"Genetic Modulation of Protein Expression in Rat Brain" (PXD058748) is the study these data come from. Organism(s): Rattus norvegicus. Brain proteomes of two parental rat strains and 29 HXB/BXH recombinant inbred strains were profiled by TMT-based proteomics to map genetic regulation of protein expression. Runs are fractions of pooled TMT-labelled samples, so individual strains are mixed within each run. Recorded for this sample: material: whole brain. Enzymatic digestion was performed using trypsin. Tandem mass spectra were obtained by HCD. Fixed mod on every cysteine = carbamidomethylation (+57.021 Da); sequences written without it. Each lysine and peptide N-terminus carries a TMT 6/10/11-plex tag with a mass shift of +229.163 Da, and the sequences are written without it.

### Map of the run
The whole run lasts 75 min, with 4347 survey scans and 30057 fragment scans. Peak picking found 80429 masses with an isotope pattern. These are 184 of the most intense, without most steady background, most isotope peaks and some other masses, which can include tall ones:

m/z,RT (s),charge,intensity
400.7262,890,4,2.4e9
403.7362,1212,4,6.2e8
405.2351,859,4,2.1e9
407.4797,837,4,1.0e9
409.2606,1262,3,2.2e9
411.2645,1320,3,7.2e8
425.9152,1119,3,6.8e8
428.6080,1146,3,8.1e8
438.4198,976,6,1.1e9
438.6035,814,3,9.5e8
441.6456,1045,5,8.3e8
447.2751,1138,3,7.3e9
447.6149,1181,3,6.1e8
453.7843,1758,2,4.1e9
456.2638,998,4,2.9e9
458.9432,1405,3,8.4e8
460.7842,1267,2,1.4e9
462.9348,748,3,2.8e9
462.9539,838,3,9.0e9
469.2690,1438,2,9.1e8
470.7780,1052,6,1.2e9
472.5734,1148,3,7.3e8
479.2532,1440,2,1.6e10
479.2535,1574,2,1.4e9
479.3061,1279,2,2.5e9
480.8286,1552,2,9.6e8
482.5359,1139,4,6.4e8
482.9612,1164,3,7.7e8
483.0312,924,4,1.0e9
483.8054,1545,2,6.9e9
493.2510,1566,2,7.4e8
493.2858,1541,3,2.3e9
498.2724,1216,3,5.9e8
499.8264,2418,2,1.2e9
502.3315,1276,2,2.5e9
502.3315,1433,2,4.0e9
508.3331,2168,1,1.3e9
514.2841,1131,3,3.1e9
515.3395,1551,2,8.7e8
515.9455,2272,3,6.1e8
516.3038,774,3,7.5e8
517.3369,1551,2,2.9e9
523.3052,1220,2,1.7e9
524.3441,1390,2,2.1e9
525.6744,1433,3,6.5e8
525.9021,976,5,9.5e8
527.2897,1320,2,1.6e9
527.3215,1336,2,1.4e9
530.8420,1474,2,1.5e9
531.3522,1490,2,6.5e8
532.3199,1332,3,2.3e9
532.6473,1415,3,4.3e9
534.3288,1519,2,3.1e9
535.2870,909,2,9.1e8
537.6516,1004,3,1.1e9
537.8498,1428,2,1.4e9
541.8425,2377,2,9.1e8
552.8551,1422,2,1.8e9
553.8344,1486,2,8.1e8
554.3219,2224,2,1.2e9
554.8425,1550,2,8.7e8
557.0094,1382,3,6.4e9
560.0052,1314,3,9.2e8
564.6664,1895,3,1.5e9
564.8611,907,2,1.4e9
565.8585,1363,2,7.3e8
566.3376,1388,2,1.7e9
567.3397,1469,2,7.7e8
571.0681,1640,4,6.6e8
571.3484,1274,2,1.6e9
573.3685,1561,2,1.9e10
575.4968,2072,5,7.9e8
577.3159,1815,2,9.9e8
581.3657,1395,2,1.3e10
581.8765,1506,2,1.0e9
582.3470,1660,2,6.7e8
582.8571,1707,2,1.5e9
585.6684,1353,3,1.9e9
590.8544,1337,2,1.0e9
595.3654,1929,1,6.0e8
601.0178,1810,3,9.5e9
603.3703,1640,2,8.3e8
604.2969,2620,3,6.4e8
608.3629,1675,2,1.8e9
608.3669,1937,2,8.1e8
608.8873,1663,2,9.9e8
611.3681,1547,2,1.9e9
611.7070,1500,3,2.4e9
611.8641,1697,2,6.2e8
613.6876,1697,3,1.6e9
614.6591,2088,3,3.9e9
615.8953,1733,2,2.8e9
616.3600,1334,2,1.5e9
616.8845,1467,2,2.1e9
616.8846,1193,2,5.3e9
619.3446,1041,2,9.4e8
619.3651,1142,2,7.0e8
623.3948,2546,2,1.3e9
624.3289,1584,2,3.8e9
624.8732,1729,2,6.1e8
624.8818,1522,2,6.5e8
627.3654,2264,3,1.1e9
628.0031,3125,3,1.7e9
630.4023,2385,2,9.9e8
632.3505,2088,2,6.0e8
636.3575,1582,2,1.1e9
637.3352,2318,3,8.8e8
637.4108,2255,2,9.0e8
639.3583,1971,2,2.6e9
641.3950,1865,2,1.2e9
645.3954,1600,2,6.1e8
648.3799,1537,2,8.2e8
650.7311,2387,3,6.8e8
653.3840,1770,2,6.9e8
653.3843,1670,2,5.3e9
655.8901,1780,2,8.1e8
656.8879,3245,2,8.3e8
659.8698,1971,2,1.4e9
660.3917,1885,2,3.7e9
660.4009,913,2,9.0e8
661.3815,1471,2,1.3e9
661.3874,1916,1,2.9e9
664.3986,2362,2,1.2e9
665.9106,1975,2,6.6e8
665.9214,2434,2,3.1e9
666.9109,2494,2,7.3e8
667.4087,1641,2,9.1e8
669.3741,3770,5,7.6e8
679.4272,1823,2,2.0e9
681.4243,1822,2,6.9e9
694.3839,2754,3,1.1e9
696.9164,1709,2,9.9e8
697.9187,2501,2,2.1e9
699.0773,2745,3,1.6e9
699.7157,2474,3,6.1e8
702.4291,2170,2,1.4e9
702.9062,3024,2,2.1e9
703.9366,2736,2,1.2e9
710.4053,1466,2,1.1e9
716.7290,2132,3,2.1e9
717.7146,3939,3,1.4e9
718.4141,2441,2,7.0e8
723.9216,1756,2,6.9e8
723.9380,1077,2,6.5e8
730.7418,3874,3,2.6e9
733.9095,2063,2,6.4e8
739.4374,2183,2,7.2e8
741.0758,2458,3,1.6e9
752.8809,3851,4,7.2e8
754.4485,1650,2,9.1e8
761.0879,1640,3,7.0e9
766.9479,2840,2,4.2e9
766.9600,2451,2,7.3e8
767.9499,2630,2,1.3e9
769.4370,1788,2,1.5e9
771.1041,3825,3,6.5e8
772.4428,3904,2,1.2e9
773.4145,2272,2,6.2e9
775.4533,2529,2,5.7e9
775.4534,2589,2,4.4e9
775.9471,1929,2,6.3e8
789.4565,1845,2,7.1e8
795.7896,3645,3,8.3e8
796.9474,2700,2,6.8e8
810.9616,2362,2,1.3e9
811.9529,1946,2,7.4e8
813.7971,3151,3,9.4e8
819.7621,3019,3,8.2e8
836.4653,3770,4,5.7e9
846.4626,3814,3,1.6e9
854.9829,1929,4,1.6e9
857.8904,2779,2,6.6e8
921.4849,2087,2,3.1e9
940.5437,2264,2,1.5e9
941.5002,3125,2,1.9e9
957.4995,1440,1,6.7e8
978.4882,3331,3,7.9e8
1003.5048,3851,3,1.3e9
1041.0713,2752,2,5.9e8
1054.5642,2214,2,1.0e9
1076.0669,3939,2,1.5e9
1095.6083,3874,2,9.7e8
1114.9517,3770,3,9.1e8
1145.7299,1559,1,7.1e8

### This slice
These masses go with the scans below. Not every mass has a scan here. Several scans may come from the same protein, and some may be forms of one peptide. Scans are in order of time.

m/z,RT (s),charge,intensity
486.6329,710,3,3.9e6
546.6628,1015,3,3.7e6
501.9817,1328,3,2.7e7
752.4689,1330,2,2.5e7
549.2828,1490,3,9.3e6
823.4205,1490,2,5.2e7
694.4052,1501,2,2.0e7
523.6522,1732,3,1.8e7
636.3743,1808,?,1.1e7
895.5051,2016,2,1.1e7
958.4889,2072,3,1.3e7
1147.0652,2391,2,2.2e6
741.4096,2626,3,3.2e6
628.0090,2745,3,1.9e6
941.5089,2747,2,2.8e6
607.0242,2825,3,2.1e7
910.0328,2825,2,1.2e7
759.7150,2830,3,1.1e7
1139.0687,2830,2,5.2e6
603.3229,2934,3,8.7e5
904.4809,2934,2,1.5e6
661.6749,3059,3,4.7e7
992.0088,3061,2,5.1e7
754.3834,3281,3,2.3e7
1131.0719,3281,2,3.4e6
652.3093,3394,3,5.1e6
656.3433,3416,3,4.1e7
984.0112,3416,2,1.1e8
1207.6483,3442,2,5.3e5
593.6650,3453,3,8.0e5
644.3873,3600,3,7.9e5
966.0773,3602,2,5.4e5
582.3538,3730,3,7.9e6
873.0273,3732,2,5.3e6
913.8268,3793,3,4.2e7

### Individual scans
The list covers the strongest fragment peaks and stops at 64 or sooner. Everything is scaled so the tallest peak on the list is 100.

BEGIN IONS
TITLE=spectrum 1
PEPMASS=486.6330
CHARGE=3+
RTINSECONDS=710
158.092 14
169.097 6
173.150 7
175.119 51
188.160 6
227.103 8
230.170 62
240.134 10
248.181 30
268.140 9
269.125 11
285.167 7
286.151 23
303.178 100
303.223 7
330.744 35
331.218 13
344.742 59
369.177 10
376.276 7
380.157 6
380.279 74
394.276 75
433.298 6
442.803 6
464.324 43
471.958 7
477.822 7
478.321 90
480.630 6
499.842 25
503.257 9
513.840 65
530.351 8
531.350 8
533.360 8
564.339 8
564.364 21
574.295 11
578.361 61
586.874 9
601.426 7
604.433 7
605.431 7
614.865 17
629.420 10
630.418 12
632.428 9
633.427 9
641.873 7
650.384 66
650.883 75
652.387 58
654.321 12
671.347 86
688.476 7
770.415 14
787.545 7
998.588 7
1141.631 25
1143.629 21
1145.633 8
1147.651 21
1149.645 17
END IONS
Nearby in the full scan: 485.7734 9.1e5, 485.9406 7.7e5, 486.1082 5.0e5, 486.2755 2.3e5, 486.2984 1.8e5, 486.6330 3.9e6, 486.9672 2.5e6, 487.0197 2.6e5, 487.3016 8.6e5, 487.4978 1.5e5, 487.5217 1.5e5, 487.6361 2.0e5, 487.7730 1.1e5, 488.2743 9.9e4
Peak labels: 175.119 = y1 +R, 303.178 = y2 +Q, 503.257 = y4 +AE, 574.295 = y5 +A, 671.347 = y6 +P, 770.415 = y7 +V, 564.339 = y8^2+ +K, 331.218 = b1 +T, 688.476 = b2 +K, 344.742 = b2^2+, 787.545 = b3 +V, 394.276 = b3^2+, 442.803 = b4^2+ +P, 478.321 = b5^2+ +A, 513.840 = b6^2+ +A, 578.361 = b7^2+ +E, 158.092 = y1-NH3, 285.167 = y2-H2O, 286.151 = y2-NH3, 654.321 = y6-NH3, 303.223 = a1, 480.630 = prec-H2O^3+, 169.097 = PA internal, 240.134 = PAA internal, 369.177 = PAAE internal, 230.170 = tag ion
Possible peptides:
1. TKVPAAEQR, very strong

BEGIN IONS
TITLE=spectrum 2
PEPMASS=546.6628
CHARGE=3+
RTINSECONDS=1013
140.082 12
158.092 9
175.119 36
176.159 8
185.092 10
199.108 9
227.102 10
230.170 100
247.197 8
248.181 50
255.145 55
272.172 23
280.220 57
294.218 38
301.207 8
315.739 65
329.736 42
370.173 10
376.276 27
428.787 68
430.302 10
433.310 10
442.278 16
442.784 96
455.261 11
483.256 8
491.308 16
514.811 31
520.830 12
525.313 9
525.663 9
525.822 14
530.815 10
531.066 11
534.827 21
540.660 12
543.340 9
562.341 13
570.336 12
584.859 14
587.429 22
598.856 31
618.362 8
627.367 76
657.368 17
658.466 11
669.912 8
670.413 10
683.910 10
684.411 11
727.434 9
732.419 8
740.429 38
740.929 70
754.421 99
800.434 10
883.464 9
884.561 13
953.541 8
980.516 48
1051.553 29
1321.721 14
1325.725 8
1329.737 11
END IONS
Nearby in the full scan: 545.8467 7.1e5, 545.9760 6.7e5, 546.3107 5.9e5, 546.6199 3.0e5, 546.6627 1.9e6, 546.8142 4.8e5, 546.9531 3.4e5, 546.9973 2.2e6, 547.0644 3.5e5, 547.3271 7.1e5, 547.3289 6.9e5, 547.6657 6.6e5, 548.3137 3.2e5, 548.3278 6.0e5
Peak labels: 175.119 = y1 +R, 272.172 = y2 +P, 442.278 = y4 +GL, 570.336 = y5 +Q, 657.368 = y6 +S, 754.421 = y7 +P, 883.464 = y8 +E, 980.516 = y9 +P, 1051.553 = y10 +A, 587.429 = b1 +K, 294.218 = b1^2+, 658.466 = b2 +A, 329.736 = b2^2+, 884.561 = b4 +PE, 442.784 = b4^2+, 491.308 = b5^2+ +P, 534.827 = b6^2+ +S, 598.856 = b7^2+ +Q, 627.367 = b8^2+ +G, 683.910 = b9^2+ +L, 158.092 = y1-NH3, 255.145 = y2-NH3, 525.822 = b6-H2O^2+, 618.362 = b8-H2O^2+, 540.660 = prec-H2O^3+, 185.092 = PS internal, 199.108 = PE-CO internal, 227.102 = PE internal, 370.173 = PSQG internal, 483.256 = PSQGL internal, 230.170 = tag ion, 684.411 = b9^2+ 13C
Possible peptides:
1. KAPEPSQGLPR, very strong

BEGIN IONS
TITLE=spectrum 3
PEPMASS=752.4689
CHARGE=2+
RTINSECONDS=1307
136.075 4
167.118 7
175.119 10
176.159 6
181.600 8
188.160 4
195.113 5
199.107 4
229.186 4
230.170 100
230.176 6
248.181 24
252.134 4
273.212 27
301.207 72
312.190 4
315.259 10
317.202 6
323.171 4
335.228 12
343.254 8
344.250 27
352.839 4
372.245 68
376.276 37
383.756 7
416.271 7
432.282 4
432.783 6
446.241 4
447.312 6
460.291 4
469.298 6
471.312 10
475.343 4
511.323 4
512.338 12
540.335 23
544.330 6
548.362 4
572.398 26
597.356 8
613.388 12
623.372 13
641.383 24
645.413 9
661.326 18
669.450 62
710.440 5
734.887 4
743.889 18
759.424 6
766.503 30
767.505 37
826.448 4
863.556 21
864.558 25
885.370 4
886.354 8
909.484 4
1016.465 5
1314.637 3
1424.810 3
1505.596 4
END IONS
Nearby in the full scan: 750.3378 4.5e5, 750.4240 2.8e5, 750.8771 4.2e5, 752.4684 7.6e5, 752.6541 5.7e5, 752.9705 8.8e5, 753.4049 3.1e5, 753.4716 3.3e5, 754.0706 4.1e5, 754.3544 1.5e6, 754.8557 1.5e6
Peak labels: 376.276 = y1 +K, 475.343 = y2 +V, 572.398 = y3 +P, 669.450 = y4 +P, 766.503 = y5 +P, 383.756 = y5^2+, 863.556 = y6 +P, 432.282 = y6^2+, 301.207 = b1 +A, 372.245 = b2 +A, 469.298 = b3 +P, 540.335 = b4 +A, 641.383 = b5 +T, 623.372 = b5-H2O, 273.212 = a1, 344.250 = a2, 512.338 = a4, 613.388 = a5, 167.118 = PP-CO internal, 195.113 = PP internal, 199.107 = TP internal, 230.170 = tag ion
Possible peptides:
1. AAPATPPPPVK, very strong

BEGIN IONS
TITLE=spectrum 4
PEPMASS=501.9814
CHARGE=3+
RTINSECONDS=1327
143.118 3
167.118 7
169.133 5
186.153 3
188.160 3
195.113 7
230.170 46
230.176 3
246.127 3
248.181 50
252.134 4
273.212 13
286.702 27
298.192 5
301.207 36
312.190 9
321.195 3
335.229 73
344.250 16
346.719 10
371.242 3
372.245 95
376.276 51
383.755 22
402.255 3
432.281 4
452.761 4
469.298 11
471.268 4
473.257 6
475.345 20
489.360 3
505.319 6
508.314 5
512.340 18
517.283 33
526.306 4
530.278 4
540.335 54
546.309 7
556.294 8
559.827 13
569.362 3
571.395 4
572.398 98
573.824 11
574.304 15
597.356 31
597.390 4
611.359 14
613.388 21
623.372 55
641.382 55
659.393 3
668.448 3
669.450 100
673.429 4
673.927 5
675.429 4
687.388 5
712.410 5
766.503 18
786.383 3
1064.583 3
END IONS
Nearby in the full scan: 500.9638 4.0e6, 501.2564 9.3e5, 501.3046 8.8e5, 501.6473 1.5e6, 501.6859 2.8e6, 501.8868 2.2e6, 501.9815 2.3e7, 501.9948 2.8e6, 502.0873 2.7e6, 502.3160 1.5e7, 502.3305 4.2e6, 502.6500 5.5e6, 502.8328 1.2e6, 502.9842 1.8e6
Same neutral mass as scan 3, in a different charge state and at about the same time. The peaks in common include that scan's b5, y1, y2, y3, y4, y5, y5^2+ and y6^2+.
Peak labels: 376.276 = y1 +K, 475.345 = y2 +V, 572.398 = y3 +P, 286.702 = y3^2+, 669.450 = y4 +P, 335.229 = y4^2+, 766.503 = y5 +P, 383.755 = y5^2+, 432.281 = y6^2+ +P, 301.207 = b1 +A, 372.245 = b2 +A, 469.298 = b3 +P, 540.335 = b4 +A, 641.382 = b5 +T, 623.372 = b5-H2O, 273.212 = a1, 344.250 = a2, 512.340 = a4, 613.388 = a5, 167.118 = PP-CO internal, 195.113 = PP internal, 230.170 = tag ion
Possible peptides:
1. AAPATPPPPVK, very strong

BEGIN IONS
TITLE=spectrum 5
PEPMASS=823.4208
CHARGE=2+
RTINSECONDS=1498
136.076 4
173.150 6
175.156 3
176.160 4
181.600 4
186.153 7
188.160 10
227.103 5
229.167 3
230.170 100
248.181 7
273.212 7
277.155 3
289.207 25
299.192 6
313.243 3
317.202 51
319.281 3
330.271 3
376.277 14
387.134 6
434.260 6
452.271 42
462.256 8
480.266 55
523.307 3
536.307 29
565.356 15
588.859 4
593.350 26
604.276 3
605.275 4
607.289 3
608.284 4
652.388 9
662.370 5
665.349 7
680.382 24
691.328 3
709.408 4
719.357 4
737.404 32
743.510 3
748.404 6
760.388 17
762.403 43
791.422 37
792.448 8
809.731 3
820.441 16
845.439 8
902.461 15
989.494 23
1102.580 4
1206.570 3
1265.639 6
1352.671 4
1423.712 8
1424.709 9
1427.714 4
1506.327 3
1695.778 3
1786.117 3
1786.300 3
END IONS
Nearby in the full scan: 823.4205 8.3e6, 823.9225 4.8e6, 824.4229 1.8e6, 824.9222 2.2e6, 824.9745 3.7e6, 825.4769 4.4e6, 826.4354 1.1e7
Peak labels: 376.277 = y1 +K, 536.307 = y2 +C, 665.349 = y3 +E, 762.403 = y4 +P, 317.202 = b1 +S, 480.266 = b2 +Y, 593.350 = b3 +L, 680.382 = b4 +S, 737.404 = b5 +G, 845.439 = y5-CH4SO, 902.461 = y6-CH4SO, 989.494 = y7-CH4SO, 1102.580 = y8-CH4SO, 1265.639 = y9-CH4SO, 462.256 = b2-H2O, 662.370 = b4-H2O, 820.441 = b6-CH4SO, 1206.570 = b9-CH4SO, 289.207 = a1, 452.271 = a2, 565.356 = a3, 652.388 = a4, 709.408 = a5, 791.422 = prec-CH4SO^2+, 227.103 = PE internal, 277.155 = YL internal, 387.134 = PEC internal, 136.076 = imm(Y), 230.170 = tag ion
Possible peptides:
1. SYLSGM[Oxidation]PECK, very strong

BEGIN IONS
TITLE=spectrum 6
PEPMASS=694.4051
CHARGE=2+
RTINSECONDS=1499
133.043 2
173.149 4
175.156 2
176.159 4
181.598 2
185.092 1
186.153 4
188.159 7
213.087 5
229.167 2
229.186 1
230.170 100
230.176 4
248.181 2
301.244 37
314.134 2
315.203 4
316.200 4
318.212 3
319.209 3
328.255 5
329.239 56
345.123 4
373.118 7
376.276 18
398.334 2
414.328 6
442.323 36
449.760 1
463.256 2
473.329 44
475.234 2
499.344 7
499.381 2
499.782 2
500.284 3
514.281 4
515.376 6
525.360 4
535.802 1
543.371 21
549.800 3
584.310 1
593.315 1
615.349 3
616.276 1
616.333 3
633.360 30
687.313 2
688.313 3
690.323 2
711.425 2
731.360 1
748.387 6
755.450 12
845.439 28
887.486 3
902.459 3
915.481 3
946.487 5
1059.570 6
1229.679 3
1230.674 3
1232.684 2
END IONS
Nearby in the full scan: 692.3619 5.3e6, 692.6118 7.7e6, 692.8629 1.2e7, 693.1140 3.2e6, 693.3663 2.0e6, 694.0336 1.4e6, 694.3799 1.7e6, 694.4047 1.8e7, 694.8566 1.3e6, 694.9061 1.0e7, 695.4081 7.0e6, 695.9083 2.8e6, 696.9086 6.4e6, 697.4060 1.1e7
Peak labels: 376.276 = y1 +K, 473.329 = y2 +P, 633.360 = y3 +C, 748.387 = y4 +D, 845.439 = y5 +P, 946.487 = y6 +T, 1059.570 = y7 +L, 329.239 = b1 +V, 442.323 = b2 +L, 543.371 = b3 +T, 755.450 = b5 +PD, 915.481 = b6 +C, 615.349 = y3-H2O, 616.333 = y3-NH3, 731.360 = y4-NH3, 525.360 = b3-H2O, 301.244 = a1, 414.328 = a2, 515.376 = a3, 887.486 = a6, 185.092 = PD-CO internal, 213.087 = PD internal, 314.134 = TPD internal, 373.118 = PDC internal, 133.043 = imm(C(cam)), 230.170 = tag ion
Possible peptides:
1. VLTPDCPK, very strong

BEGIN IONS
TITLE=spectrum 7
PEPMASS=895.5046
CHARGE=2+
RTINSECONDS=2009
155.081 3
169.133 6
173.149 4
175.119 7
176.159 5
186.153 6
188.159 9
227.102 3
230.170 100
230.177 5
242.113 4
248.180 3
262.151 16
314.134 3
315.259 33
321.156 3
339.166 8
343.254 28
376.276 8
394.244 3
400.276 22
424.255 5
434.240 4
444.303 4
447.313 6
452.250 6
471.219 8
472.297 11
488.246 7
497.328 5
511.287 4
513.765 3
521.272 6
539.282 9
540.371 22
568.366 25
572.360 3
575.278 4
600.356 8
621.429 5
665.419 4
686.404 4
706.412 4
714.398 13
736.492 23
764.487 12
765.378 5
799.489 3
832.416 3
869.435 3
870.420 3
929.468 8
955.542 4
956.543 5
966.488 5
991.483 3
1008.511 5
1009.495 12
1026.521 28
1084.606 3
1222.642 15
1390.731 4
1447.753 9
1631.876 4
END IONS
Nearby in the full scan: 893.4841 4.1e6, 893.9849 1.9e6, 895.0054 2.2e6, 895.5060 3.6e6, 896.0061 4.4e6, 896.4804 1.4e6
Peak labels: 175.119 = y1 +R, 262.151 = y2 +S, 488.246 = y4 +PE, 575.278 = y5 +S, 832.416 = y8 +GSL, 929.468 = y9 +P, 1026.521 = y10 +P, 513.765 = y10^2+, 1222.642 = y12 +PV, 1390.731 = y14 +PA, 1447.753 = y15 +G, 343.254 = b1 +L, 400.276 = b2 +G, 497.328 = b3 +P, 568.366 = b4 +A, 665.419 = b5 +P, 764.487 = b6 +V, 471.219 = y4-NH3, 1008.511 = y10-H2O, 1009.495 = y10-NH3, 315.259 = a1, 540.371 = a4, 736.492 = a6, 155.081 = GP internal, 227.102 = PE internal, 242.113 = PGS internal, 314.134 = SPE internal, 339.166 = PPGS internal, 452.250 = PPGSL internal, 539.282 = PPGSLS internal, 230.170 = tag ion
Possible peptides:
1. LGPAPVPPGSLSPESR, very strong

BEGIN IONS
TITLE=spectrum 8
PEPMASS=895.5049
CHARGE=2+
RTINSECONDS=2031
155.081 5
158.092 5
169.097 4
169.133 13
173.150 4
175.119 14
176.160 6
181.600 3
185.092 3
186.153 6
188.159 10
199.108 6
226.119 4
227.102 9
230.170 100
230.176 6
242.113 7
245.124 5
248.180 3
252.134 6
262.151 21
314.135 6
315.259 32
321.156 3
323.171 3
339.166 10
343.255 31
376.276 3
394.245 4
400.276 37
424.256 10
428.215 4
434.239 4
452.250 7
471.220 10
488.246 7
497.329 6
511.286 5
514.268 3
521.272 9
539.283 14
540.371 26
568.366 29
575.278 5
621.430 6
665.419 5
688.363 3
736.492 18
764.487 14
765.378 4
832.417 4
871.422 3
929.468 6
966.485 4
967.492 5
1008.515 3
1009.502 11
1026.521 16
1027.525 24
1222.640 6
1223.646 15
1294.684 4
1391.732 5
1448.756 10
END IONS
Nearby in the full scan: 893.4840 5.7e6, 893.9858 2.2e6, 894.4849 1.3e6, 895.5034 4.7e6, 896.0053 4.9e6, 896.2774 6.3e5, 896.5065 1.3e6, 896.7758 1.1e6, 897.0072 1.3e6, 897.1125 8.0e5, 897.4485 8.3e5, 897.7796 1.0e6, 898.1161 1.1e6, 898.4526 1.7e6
The same precursor as scan 7 and at about the same time. Shared peaks include that scan's y1, y2, y4, y5, y8, y9, y10 and y12.
Peak labels: 175.119 = y1 +R, 262.151 = y2 +S, 488.246 = y4 +PE, 575.278 = y5 +S, 688.363 = y6 +L, 832.417 = y8 +GS, 929.468 = y9 +P, 1026.521 = y10 +P, 1222.640 = y12 +PV, 343.255 = b1 +L, 400.276 = b2 +G, 497.329 = b3 +P, 568.366 = b4 +A, 665.419 = b5 +P, 764.487 = b6 +V, 158.092 = y1-NH3, 245.124 = y2-NH3, 471.220 = y4-NH3, 1008.515 = y10-H2O, 1009.502 = y10-NH3, 315.259 = a1, 540.371 = a4, 736.492 = a6, 155.081 = GP internal, 169.097 = PA internal, 185.092 = SP internal, 199.108 = PE-CO internal, 226.119 = GPA internal, 227.102 = PE internal, 242.113 = PGS internal, 252.134 = PPG internal, 314.135 = SPE internal, 323.171 = GPAP internal, 339.166 = PPGS internal, 452.250 = PPGSL internal, 539.283 = PPGSLS internal, 230.170 = tag ion
Possible peptides:
1. LGPAPVPPGSLSPESR, very strong

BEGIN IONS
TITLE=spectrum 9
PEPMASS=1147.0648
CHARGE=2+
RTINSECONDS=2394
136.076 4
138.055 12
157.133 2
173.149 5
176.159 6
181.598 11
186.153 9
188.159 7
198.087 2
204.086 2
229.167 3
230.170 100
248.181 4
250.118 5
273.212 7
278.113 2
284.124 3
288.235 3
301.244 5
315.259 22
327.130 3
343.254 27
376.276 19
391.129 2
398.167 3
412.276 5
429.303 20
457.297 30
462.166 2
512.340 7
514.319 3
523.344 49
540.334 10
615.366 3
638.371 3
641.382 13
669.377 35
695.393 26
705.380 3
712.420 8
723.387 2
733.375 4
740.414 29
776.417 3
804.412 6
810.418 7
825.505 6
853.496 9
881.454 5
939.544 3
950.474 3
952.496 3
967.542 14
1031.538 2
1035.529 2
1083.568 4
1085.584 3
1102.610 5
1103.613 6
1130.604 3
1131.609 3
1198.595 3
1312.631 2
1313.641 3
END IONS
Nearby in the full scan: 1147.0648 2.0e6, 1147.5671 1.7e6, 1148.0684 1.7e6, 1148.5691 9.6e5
Peak labels: 376.276 = y1 +K, 523.344 = y2 +F, 638.371 = y3 +D, 695.393 = y4 +G, 810.418 = y5 +D, 881.454 = y6 +A, 952.496 = y7 +A, 343.254 = b1 +L, 457.297 = b2 +N, 733.375 = b4 +M[Oxidation]E, 804.412 = b5 +A, 1031.538 = b7 +IN, 1035.529 = y8-CH4SO, 1198.595 = y9-CH4SO, 1312.631 = y10-CH4SO, 540.334 = b3-CH4SO, 669.377 = b4-CH4SO, 740.414 = b5-CH4SO, 853.496 = b6-CH4SO, 967.542 = b7-CH4SO, 1130.604 = b8-CH4SO, 315.259 = a1, 429.303 = a2, 705.380 = a4, 776.417 = a5, 391.129 = NM[Oxidation]E internal, 462.166 = NM[Oxidation]EA internal, 136.076 = imm(Y), 230.170 = tag ion, 1131.609 = b8-CH4SO 13C, 1313.641 = y10-CH4SO 13C
Possible peptides:
1. LNM[Oxidation]EAINYM[Oxidation]AADGDFK, very strong

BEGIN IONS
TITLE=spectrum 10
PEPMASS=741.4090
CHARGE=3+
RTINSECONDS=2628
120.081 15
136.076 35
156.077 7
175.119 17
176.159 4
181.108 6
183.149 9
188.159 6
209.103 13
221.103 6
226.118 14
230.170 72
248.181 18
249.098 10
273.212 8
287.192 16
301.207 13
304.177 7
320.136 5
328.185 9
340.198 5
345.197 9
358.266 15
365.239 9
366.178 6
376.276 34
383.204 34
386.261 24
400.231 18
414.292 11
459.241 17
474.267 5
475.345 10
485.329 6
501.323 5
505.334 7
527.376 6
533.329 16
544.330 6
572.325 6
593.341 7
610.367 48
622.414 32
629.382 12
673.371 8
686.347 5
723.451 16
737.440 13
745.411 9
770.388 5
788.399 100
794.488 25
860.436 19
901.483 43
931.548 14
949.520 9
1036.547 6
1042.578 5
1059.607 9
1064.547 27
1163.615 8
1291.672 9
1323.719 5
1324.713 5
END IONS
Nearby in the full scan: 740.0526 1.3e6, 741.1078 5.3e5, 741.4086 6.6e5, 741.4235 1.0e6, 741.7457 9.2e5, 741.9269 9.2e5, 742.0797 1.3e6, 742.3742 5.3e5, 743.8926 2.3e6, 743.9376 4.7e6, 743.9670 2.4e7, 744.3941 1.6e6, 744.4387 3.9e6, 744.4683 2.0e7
Peak labels: 175.119 = y1 +R, 400.231 = y3 +PQ, 610.367 = y5 +PL, 723.451 = y6 +I, 794.488 = y7 +A, 931.548 = y8 +H, 1059.607 = y9 +Q, 345.197 = b1 +D, 459.241 = b2 +N, 572.325 = b3 +L, 673.371 = b4 +T, 788.399 = b5 +D, 901.483 = b6 +L, 1064.547 = b7 +Y, 1163.615 = b8 +V, 1291.672 = b9 +Q, 383.204 = y3-NH3, 593.341 = y5-NH3, 1042.578 = y9-NH3, 770.388 = b5-H2O, 544.330 = a3, 1036.547 = a7, 181.108 = HA-CO internal, 209.103 = HA internal, 226.118 = PQ internal, 136.076 = imm(Y), 230.170 = tag ion
Possible peptides:
1. DNLTDLYVQHAIPLPQR, very strong

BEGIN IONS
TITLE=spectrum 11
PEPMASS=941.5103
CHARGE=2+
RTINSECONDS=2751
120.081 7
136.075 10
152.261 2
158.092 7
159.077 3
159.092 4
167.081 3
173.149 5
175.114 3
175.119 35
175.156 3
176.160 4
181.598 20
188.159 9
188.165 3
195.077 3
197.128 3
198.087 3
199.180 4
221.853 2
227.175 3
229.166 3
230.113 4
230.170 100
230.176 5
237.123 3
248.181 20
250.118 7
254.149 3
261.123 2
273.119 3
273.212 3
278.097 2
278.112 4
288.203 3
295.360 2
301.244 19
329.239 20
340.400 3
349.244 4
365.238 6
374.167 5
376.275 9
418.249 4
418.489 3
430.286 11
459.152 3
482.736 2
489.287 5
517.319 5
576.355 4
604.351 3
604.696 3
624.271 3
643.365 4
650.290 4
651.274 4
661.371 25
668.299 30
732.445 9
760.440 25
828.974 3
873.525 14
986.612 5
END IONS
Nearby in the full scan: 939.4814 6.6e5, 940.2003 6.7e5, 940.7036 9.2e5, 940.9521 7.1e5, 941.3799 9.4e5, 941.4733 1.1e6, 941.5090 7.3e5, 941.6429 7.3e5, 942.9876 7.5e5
Peak labels: 175.119 = y1 +R, 668.299 = y5, 329.239 = b1 +V, 430.286 = b2 +T, 517.319 = b3 +S, 604.351 = b4 +S, 661.371 = b5 +G, 760.440 = b6 +V, 873.525 = b7 +L, 986.612 = b8 +L, 158.092 = y1-NH3, 273.119 = y2-NH3, 374.167 = y3-NH3, 650.290 = y5-H2O, 651.274 = y5-NH3, 643.365 = b5-H2O, 301.244 = a1, 576.355 = a4, 732.445 = a6, 199.180 = LL-CO internal, 227.175 = LL internal, 250.118 = NY-CO internal, 278.112 = NY internal, 136.075 = imm(Y), 230.170 = tag ion
Possible peptides:
1. VTSSGVLLLDNYTDR, very strong

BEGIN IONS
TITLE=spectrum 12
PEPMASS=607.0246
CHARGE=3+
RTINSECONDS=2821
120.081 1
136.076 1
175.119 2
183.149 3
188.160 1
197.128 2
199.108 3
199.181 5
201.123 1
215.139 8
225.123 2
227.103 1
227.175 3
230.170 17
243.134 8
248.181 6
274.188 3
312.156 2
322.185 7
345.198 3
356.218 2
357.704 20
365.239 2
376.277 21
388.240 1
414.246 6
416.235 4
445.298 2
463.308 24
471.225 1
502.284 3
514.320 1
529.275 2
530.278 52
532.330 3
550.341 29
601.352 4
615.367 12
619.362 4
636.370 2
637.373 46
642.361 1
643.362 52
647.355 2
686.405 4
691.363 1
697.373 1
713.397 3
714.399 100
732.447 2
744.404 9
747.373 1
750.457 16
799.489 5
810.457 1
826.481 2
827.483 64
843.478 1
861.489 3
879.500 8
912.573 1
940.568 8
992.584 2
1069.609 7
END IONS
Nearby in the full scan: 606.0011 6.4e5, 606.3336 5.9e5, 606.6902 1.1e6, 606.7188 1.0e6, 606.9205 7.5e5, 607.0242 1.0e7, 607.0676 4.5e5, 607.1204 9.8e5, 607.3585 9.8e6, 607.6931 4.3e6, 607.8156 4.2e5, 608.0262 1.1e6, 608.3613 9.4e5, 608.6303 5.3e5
Peak labels: 376.277 = y1 +K, 463.308 = y2 +S, 550.341 = y3 +S, 637.373 = y4 +S, 750.457 = y5 +L, 879.500 = y6 +E, 992.584 = y7 +L, 345.198 = b1 +D, 416.235 = b2 +A, 530.278 = b3 +N, 643.362 = b4 +I, 714.399 = b5 +A, 827.483 = b6 +L, 940.568 = b7 +L, 1069.609 = b8 +E, 445.298 = y2-H2O, 532.330 = y3-H2O, 619.362 = y4-H2O, 732.447 = y5-H2O, 861.489 = y6-H2O, 697.373 = b5-NH3, 810.457 = b6-NH3, 388.240 = a2, 502.284 = a3, 615.367 = a4, 686.405 = a5, 799.489 = a6, 912.573 = a7, 601.352 = prec-NH3^3+, 199.181 = LL-CO internal, 201.123 = LS internal, 215.139 = LE-CO internal, 225.123 = LE-H2O internal, 227.175 = LL internal, 243.134 = LE internal, 356.218 = LLE internal, 230.170 = tag ion
Possible peptides:
1. DANIALLELSSSK, very strong

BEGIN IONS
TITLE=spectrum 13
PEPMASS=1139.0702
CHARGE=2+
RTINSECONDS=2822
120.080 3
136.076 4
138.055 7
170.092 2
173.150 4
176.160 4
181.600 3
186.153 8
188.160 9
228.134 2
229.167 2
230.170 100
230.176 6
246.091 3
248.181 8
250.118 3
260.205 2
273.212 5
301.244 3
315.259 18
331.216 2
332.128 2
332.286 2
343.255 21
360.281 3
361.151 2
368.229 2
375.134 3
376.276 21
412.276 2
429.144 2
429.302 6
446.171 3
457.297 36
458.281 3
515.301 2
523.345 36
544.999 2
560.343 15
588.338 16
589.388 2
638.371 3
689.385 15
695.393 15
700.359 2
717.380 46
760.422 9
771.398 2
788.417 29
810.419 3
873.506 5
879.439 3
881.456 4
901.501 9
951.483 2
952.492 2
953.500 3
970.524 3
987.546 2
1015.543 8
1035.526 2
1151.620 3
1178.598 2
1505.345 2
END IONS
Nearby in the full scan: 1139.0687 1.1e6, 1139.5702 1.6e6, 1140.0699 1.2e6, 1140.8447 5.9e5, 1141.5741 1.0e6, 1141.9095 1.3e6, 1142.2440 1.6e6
Relative to scan 9, this peptide measures about 15.99 Da lighter. Recurring here: scan 9's b2, y1, y2, y3, y4, y5, y6 and y7. Moved by the same mass: scan 9's b4 to 717.380, b5 to 788.417, b7 to 1015.543.
Peak labels: 376.276 = y1 +K, 523.345 = y2 +F, 638.371 = y3 +D, 695.393 = y4 +G, 810.419 = y5 +D, 881.456 = y6 +A, 952.492 = y7 +A, 343.255 = b1 +L, 457.297 = b2 +N, 588.338 = b3 +M, 717.380 = b4 +E, 788.417 = b5 +A, 901.501 = b6 +I, 1015.543 = b7 +N, 1178.598 = b8 +Y, 1035.526 = y8-CH4SO, 700.359 = b4-NH3, 771.398 = b5-NH3, 315.259 = a1, 429.302 = a2, 560.343 = a3, 689.385 = a4, 760.422 = a5, 873.506 = a6, 987.546 = a7, 228.134 = IN internal, 246.091 = NM internal, 332.128 = MEA internal, 375.134 = NME internal, 446.171 = NMEA internal, 120.080 = imm(F), 136.076 = imm(Y), 230.170 = tag ion
Possible peptides:
1. LNMEAINYM[Oxidation]AADGDFK, very strong

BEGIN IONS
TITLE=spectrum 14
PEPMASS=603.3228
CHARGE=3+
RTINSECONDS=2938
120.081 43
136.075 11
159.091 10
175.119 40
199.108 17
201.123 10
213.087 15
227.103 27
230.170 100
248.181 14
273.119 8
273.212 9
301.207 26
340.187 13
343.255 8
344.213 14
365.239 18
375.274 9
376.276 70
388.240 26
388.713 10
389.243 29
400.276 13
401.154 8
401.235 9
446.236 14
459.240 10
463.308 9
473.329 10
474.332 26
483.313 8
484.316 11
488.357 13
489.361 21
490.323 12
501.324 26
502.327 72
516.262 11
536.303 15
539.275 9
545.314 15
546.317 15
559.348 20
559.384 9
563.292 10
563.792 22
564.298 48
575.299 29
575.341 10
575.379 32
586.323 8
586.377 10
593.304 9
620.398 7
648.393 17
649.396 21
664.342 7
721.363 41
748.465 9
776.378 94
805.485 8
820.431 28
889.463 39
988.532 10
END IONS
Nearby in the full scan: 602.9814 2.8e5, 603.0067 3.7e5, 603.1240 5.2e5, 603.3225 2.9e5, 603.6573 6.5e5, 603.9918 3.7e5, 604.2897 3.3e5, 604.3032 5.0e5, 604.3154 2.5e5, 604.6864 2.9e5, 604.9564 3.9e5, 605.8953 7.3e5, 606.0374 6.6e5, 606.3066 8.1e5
Peak labels: 175.119 = y1 +R, 446.236 = y4 +GVD, 593.304 = y5 +F, 664.342 = y6 +A, 721.363 = y7 +G, 820.431 = y8 +V, 344.213 = b1 +N, 401.235 = b2 +G, 564.298 = b3 +Y, 776.378 = b5 +PD, 889.463 = b6 +L, 988.532 = b7 +V, 273.119 = y2-NH3, 575.299 = y5-H2O, 536.303 = a3, 120.081 = imm(F), 136.075 = imm(Y), 230.170 = tag ion
Possible peptides:
1. NGYPDLVVGAFGVDR, very strong

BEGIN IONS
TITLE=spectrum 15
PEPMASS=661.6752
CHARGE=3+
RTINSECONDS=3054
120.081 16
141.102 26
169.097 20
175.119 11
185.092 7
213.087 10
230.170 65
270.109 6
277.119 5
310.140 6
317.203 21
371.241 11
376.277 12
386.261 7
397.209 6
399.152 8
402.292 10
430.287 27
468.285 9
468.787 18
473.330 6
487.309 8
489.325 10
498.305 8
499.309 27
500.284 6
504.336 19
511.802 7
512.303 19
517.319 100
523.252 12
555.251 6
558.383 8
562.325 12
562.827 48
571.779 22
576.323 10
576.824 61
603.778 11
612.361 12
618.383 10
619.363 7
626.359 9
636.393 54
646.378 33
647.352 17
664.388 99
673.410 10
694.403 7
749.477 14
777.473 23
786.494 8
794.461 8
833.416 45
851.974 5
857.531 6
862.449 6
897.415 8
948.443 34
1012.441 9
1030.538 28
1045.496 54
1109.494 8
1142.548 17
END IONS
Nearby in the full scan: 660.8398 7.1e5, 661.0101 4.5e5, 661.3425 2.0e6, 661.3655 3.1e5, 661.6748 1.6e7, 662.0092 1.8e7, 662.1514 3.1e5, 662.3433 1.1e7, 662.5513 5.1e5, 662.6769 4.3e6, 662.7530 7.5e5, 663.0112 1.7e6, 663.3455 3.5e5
Peak labels: 175.119 = y1 +R, 897.415 = y7, 1012.441 = y8 +D, 1109.494 = y9 +P, 555.251 = y9^2+, 603.778 = y10^2+ +P, 317.203 = b1 +S, 430.287 = b2 +I, 517.319 = b3 +S, 664.388 = b4 +F, 777.473 = b5 +I, 371.241 = y3-CH4SO, 500.284 = y4-CH4SO, 647.352 = y5-CH4SO, 833.416 = y7-CH4SO, 948.443 = y8-CH4SO, 1045.496 = y9-CH4SO, 523.252 = y9-CH4SO^2+, 1142.548 = y10-CH4SO, 571.779 = y10-CH4SO^2+, 499.309 = b3-H2O, 646.378 = b4-H2O, 402.292 = a2, 489.325 = a3, 636.393 = a4, 749.477 = a5, 270.109 = PDG internal, 310.140 = PPD internal, 399.152 = PDGE internal, 120.081 = imm(F), 230.170 = tag ion
Possible peptides:
1. SISFIPPDGEFELM[Oxidation]R, very strong

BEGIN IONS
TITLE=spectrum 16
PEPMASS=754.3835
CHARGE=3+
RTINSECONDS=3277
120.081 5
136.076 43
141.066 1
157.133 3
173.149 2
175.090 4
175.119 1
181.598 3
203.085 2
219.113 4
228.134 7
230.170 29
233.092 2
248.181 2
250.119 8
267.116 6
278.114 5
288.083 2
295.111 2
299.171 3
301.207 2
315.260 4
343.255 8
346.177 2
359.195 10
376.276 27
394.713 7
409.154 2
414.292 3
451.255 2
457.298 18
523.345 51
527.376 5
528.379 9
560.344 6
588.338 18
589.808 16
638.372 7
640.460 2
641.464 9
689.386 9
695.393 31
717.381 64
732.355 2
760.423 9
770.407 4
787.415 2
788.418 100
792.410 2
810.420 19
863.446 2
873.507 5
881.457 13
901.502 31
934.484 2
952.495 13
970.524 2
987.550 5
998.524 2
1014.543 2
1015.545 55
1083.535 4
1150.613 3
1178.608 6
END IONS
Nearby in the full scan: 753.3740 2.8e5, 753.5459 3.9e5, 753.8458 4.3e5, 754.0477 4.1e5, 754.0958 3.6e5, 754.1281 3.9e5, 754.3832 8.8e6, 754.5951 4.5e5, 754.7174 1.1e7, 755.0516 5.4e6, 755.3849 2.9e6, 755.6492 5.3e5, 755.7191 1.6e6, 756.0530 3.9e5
Compared with scan 13, the neutral mass is about 16.00 Da lighter. The peaks in common include scan 13's b8, y1, y2, y3, y4, y5, y6 and y7.
Peak labels: 376.276 = y1 +K, 523.345 = y2 +F, 638.372 = y3 +D, 695.393 = y4 +G, 810.420 = y5 +D, 881.457 = y6 +A, 952.495 = y7 +A, 1083.535 = y8 +M, 343.255 = b1 +L, 457.298 = b2 +N, 588.338 = b3 +M, 717.381 = b4 +E, 788.418 = b5 +A, 901.502 = b6 +I, 1015.545 = b7 +N, 1178.608 = b8 +Y, 792.410 = y5-H2O, 863.446 = y6-H2O, 934.484 = y7-H2O, 770.407 = b5-H2O, 998.524 = b7-NH3, 315.260 = a1, 560.344 = a3, 689.386 = a4, 760.423 = a5, 873.507 = a6, 987.550 = a7, 1150.613 = a8, 175.090 = MA-CO internal, 203.085 = MA internal, 228.134 = IN internal, 250.119 = NY-CO internal, 267.116 = YM-CO internal, 278.114 = NY internal, 288.083 = DGD internal, 295.111 = YM internal, 299.171 = AIN internal, 409.154 = NYM internal, 120.081 = imm(F), 136.076 = imm(Y), 230.170 = tag ion
Possible peptides:
1. LNMEAINYMAADGDFK, very strong

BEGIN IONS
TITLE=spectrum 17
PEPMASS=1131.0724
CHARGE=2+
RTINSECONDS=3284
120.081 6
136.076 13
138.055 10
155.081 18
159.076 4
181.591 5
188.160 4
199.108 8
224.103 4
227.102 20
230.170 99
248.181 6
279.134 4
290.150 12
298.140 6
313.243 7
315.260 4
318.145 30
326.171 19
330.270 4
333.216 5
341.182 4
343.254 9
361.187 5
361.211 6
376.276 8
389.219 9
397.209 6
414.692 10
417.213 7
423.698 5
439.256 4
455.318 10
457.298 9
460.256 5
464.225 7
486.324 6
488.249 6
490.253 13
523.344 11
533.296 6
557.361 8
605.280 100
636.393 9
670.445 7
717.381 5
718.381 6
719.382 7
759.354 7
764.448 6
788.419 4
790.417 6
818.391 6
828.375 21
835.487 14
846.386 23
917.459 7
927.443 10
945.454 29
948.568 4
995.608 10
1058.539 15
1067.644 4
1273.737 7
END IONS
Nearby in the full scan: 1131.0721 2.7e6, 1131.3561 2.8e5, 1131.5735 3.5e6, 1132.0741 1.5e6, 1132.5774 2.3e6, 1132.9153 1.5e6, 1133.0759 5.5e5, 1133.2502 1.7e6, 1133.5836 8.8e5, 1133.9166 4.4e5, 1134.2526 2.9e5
Same neutral mass as scan 16, at another charge and at about the same time. Shared peaks include that scan's b1, b2, b4, b5, y1 and y2.
Peak labels: 376.276 = y1 +K, 523.344 = y2 +F, 343.254 = b1 +L, 457.298 = b2 +N, 717.381 = b4 +ME, 788.419 = b5 +A, 315.260 = a1, 120.081 = imm(F), 136.076 = imm(Y), 230.170 = tag ion
Possible peptides:
1. LNMEAINYMAADGDFK, strong

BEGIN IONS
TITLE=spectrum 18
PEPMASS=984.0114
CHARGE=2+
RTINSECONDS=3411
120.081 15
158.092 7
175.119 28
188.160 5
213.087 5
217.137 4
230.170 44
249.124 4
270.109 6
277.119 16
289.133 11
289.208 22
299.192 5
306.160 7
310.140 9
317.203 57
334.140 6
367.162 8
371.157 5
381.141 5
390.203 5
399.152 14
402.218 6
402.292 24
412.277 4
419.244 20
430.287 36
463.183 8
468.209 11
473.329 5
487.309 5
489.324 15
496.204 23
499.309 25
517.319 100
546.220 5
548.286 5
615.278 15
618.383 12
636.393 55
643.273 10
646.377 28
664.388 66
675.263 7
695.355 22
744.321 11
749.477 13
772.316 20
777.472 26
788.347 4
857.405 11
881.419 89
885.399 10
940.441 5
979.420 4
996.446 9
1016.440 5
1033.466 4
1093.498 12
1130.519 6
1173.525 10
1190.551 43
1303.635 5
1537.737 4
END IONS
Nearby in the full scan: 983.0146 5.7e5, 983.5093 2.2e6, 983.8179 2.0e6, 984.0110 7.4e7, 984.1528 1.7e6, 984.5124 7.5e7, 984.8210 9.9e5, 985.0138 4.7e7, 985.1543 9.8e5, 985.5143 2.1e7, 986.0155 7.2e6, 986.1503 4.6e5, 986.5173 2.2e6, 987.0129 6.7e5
Against scan 15, the neutral mass is about 16.00 Da lighter. Shared peaks include scan 15's b1, b2, b3, b4, b5 and y1. Moved by the same mass: scan 15's y7 to 881.419, y8 to 996.446, y9 to 1093.498.
Peak labels: 175.119 = y1 +R, 306.160 = y2 +M, 419.244 = y3 +L, 548.286 = y4 +E, 695.355 = y5 +F, 881.419 = y7 +GE, 996.446 = y8 +D, 1093.498 = y9 +P, 1190.551 = y10 +P, 1303.635 = y11 +I, 1537.737 = y13 +SF, 317.203 = b1 +S, 430.287 = b2 +I, 517.319 = b3 +S, 664.388 = b4 +F, 777.472 = b5 +I, 158.092 = y1-NH3, 289.133 = y2-NH3, 402.218 = y3-NH3, 979.420 = y8-NH3, 1173.525 = y10-NH3, 412.277 = b2-H2O, 499.309 = b3-H2O, 646.377 = b4-H2O, 289.208 = a1, 402.292 = a2, 489.324 = a3, 636.393 = a4, 749.477 = a5, 213.087 = PD internal, 249.124 = EF-CO internal, 270.109 = PDG internal, 277.119 = EF internal, 310.140 = PPD internal, 334.140 = GEF internal, 367.162 = PPDG internal, 390.203 = FEL internal, 399.152 = PDGE internal, 463.183 = GEFE internal, 496.204 = PPDGE internal, 546.220 = PDGEF internal, 643.273 = PPDGEF internal, 675.263 = PDGEFE internal, 120.081 = imm(F), 230.170 = tag ion
Possible peptides:
1. SISFIPPDGEFELMR, very strong

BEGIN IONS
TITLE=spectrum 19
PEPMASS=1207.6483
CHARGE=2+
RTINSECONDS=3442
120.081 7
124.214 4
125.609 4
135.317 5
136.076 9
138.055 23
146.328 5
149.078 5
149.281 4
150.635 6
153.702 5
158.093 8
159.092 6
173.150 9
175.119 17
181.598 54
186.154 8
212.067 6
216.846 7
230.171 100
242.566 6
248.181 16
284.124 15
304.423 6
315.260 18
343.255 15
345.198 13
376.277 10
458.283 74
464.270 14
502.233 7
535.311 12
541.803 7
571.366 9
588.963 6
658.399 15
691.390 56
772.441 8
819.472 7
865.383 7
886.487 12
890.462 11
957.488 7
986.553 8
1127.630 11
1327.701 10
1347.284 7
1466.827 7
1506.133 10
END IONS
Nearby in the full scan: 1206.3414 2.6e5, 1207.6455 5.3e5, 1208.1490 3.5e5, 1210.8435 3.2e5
Peak labels: 175.119 = y1 +R, 691.390 = y6, 343.255 = b1 +I, 458.283 = b2 +D, 571.366 = b3 +L, 658.399 = b4 +S, 772.441 = b5 +N, 886.487 = b6 +N, 1127.630 = b8 +QI, 1327.701 = b10 +AE, 158.093 = y1-NH3, 957.488 = y9-NH3, 315.260 = a1, 284.124 = APD internal, 120.081 = imm(F), 230.171 = tag ion
Possible peptides:
1. IDLSNNQIAEIAPDAFQGLR, very strong

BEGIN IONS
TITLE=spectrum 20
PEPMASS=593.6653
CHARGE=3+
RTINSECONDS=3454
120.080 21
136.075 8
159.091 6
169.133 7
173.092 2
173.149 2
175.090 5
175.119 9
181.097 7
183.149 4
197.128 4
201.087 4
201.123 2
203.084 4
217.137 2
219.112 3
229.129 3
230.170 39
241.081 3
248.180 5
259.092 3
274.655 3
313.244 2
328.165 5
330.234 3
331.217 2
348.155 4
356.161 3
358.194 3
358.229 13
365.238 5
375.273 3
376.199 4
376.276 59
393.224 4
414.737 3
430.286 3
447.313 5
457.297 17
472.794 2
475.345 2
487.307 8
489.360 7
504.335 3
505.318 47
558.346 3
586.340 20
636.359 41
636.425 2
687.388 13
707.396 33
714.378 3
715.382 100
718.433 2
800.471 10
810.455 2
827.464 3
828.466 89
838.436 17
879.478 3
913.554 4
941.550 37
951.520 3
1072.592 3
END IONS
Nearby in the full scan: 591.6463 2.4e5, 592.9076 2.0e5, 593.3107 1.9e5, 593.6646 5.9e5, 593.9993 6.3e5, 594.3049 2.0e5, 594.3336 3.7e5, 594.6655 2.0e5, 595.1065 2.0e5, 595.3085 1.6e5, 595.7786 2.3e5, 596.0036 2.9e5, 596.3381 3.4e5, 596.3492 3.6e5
Peak labels: 376.276 = y1 +K, 505.318 = y2 +E, 636.359 = y3 +M, 707.396 = y4 +A, 838.436 = y5 +M, 951.520 = y6 +L, 358.229 = b1 +Q, 457.297 = b2 +V, 586.340 = b3 +E, 715.382 = b4 +E, 828.466 = b5 +L, 941.550 = b6 +L, 1072.592 = b7 +M, 487.307 = y2-H2O, 810.455 = b5-H2O, 330.234 = a1, 558.346 = a3, 687.388 = a4, 800.471 = a5, 913.554 = a6, 175.090 = MA-CO internal, 203.084 = MA internal, 241.081 = EE-H2O internal, 259.092 = EE internal, 230.170 = tag ion
Possible peptides:
1. QVEELLMAMEK, very strong

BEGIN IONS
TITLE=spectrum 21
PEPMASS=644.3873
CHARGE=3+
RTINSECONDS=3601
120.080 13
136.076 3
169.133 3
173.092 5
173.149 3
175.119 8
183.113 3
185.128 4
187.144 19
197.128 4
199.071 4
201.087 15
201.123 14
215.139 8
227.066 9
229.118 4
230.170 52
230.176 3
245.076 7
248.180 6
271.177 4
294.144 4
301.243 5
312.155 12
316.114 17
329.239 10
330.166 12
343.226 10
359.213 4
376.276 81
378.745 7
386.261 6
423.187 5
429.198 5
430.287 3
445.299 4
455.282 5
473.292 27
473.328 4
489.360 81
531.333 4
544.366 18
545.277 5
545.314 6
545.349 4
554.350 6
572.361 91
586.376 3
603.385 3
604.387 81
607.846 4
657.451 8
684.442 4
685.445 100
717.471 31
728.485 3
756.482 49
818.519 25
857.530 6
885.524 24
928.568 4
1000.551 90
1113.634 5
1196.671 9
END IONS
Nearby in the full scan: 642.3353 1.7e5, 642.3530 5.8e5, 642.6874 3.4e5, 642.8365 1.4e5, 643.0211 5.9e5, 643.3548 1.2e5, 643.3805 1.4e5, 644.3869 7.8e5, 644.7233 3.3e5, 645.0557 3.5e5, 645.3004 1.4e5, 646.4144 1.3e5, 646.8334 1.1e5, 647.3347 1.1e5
Peak labels: 376.276 = y1 +K, 489.360 = y2 +L, 604.387 = y3 +D, 717.471 = y4 +L, 818.519 = y5 +T, 329.239 = b1 +V, 386.261 = b2 +G, 473.292 = b3 +S, 572.361 = b4 +V, 685.445 = b5 +L, 756.482 = b6 +A, 885.524 = b7 +E, 1000.551 = b8 +D, 1113.634 = b9 +L, 586.376 = y3-H2O, 455.282 = b3-H2O, 554.350 = b4-H2O, 1196.671 = b10-H2O, 301.243 = a1, 445.299 = a3, 544.366 = a4, 657.451 = a5, 728.485 = a6, 857.530 = a7, 173.092 = AE-CO internal, 185.128 = LA internal, 187.144 = LT-CO internal, 197.128 = LT-H2O internal, 201.087 = AE internal, 201.123 = DL-CO internal, 215.139 = LT internal, 227.066 = ED-H2O internal, 229.118 = DL internal, 245.076 = ED internal, 312.155 = DLT-H2O internal, 316.114 = AED internal, 330.166 = DLT internal, 429.198 = LAED internal, 230.170 = tag ion
Possible peptides:
1. VGSVLAEDLTLDLK, very strong

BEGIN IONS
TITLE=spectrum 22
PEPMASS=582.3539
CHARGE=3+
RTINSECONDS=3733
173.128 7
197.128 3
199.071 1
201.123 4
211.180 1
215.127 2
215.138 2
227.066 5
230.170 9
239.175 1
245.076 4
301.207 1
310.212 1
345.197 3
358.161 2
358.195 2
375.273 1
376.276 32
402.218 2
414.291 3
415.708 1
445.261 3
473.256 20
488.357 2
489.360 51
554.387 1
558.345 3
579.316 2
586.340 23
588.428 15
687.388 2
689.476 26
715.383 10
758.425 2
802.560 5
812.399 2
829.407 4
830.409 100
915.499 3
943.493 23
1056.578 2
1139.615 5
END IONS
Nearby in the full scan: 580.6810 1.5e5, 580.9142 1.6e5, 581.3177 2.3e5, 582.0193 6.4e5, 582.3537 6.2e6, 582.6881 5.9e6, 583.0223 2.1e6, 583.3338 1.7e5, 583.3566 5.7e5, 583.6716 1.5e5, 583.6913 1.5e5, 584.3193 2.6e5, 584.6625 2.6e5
Peak labels: 376.276 = y1 +K, 489.360 = y2 +L, 588.428 = y3 +V, 689.476 = y4 +T, 802.560 = y5 +I, 345.197 = b1 +D, 402.218 = b2 +G, 473.256 = b3 +A, 586.340 = b4 +I, 715.383 = b5 +E, 830.409 = b6 +D, 943.493 = b7 +I, 1056.578 = b8 +I, 812.399 = b6-H2O, 1139.615 = b9-H2O, 445.261 = a3, 558.345 = a4, 687.388 = a5, 915.499 = a7, 173.128 = TV-CO internal, 197.128 = IT-H2O internal, 201.123 = TV internal, 215.138 = IT internal, 227.066 = ED-H2O internal, 245.076 = ED internal, 358.161 = IED internal, 230.170 = tag ion
Possible peptides:
1. DGAIEDIITVLK, very strong

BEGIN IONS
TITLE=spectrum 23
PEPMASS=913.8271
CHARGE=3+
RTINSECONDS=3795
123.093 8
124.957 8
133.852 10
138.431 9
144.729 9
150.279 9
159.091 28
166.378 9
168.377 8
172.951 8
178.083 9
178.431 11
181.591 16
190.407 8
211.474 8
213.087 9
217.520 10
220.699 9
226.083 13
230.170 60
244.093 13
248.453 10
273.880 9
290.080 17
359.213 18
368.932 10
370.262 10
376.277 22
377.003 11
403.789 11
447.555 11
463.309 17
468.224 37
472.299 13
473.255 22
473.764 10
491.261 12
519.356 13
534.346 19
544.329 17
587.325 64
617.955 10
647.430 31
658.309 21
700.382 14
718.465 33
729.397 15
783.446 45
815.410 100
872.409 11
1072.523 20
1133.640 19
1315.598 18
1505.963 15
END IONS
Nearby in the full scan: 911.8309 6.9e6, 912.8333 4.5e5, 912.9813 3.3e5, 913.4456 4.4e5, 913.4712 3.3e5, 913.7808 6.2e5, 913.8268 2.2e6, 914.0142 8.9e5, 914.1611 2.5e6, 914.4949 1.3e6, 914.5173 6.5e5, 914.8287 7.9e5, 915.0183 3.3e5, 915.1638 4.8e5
Peak labels: 376.277 = y1 +K, 463.309 = y2 +S, 534.346 = y3 +A, 647.430 = y4 +I, 718.465 = y5 +A, 472.299 = b2 +LE, 587.325 = b3 +D, 783.446 = b5 +PV, 1072.523 = b7 +CE, 1315.598 = b9 +NE, 230.170 = tag ion
Possible peptides:
1. LEDPVCENEILETLHAIASK, very strong

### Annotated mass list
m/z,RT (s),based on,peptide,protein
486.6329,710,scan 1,TKVPAAEQR,Apc
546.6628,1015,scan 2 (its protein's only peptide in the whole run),KAPEPSQGLPR,Abcc8 (rests on one peptide)
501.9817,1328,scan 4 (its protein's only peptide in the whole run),AAPATPPPPVK,Nckipsd (rests on one peptide)
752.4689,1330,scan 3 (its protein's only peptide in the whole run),AAPATPPPPVK,Nckipsd (rests on one peptide)
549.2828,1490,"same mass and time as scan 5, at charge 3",SYLSGM[Oxidation]PECK,Ap2m1
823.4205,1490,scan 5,SYLSGM[Oxidation]PECK,Ap2m1
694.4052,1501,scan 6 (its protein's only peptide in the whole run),VLTPDCPK,Gria4 (rests on one peptide)
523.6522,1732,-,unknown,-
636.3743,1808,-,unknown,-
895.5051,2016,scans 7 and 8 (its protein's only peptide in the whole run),LGPAPVPPGSLSPESR,Adpgk (rests on one peptide)
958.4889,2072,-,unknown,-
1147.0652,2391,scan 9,LNM[Oxidation]EAINYM[Oxidation]AADGDFK,Lgals1
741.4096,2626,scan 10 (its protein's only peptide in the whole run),DNLTDLYVQHAIPLPQR,Ashwin (Q5RJT0) (rests on one peptide)
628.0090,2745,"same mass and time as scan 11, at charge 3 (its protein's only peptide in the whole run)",VTSSGVLLLDNYTDR,Pde4b (rests on one peptide)
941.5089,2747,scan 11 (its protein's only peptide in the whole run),VTSSGVLLLDNYTDR,Pde4b (rests on one peptide)
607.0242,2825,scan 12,DANIALLELSSSK,Erc1
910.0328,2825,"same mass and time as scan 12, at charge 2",DANIALLELSSSK,Erc1
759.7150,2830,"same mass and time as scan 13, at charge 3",LNMEAINYM[Oxidation]AADGDFK,Lgals1
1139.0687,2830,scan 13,LNMEAINYM[Oxidation]AADGDFK,Lgals1
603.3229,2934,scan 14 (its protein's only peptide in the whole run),NGYPDLVVGAFGVDR,Itgav (rests on one peptide)
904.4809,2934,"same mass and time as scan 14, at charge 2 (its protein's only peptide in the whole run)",NGYPDLVVGAFGVDR,Itgav (rests on one peptide)
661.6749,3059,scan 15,SISFIPPDGEFELM[Oxidation]R,Ap2m1
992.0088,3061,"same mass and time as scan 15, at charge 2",SISFIPPDGEFELM[Oxidation]R,Ap2m1
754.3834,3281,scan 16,LNMEAINYMAADGDFK,Lgals1
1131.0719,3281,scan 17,LNMEAINYMAADGDFK,Lgals1
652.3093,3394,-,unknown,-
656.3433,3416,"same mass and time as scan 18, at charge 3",SISFIPPDGEFELMR,Ap2m1
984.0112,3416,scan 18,SISFIPPDGEFELMR,Ap2m1
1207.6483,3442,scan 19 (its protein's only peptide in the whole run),IDLSNNQIAEIAPDAFQGLR,Slit1 (rests on one peptide)
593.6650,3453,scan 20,QVEELLMAMEK,Erc1
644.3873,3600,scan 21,VGSVLAEDLTLDLK,Apc
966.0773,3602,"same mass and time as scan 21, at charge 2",VGSVLAEDLTLDLK,Apc
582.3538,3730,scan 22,DGAIEDIITVLK,Fmnl1
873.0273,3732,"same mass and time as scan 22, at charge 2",DGAIEDIITVLK,Fmnl1
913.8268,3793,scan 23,LEDPVCENEILETLHAIASK,Gldc

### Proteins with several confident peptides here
- Scans 1 and 21: 2 peptides of Adenomatous polyposis coli protein (Apc, P70478). These scans cover residues 1454-1462 and 2067-2080 of its 2842 residues.
- Scans 5, 15 and 18: 2 peptides of AP-2 complex subunit mu (Ap2m1, P84092). These scans cover residues 204-213 and 262-276 of its 435 residues.
- Scans 12 and 20: 2 peptides of ELKS/Rab6-interacting/CAST family member 1 (Erc1, Q811U3). These scans cover residues 805-815 and 871-883 of its 948 residues.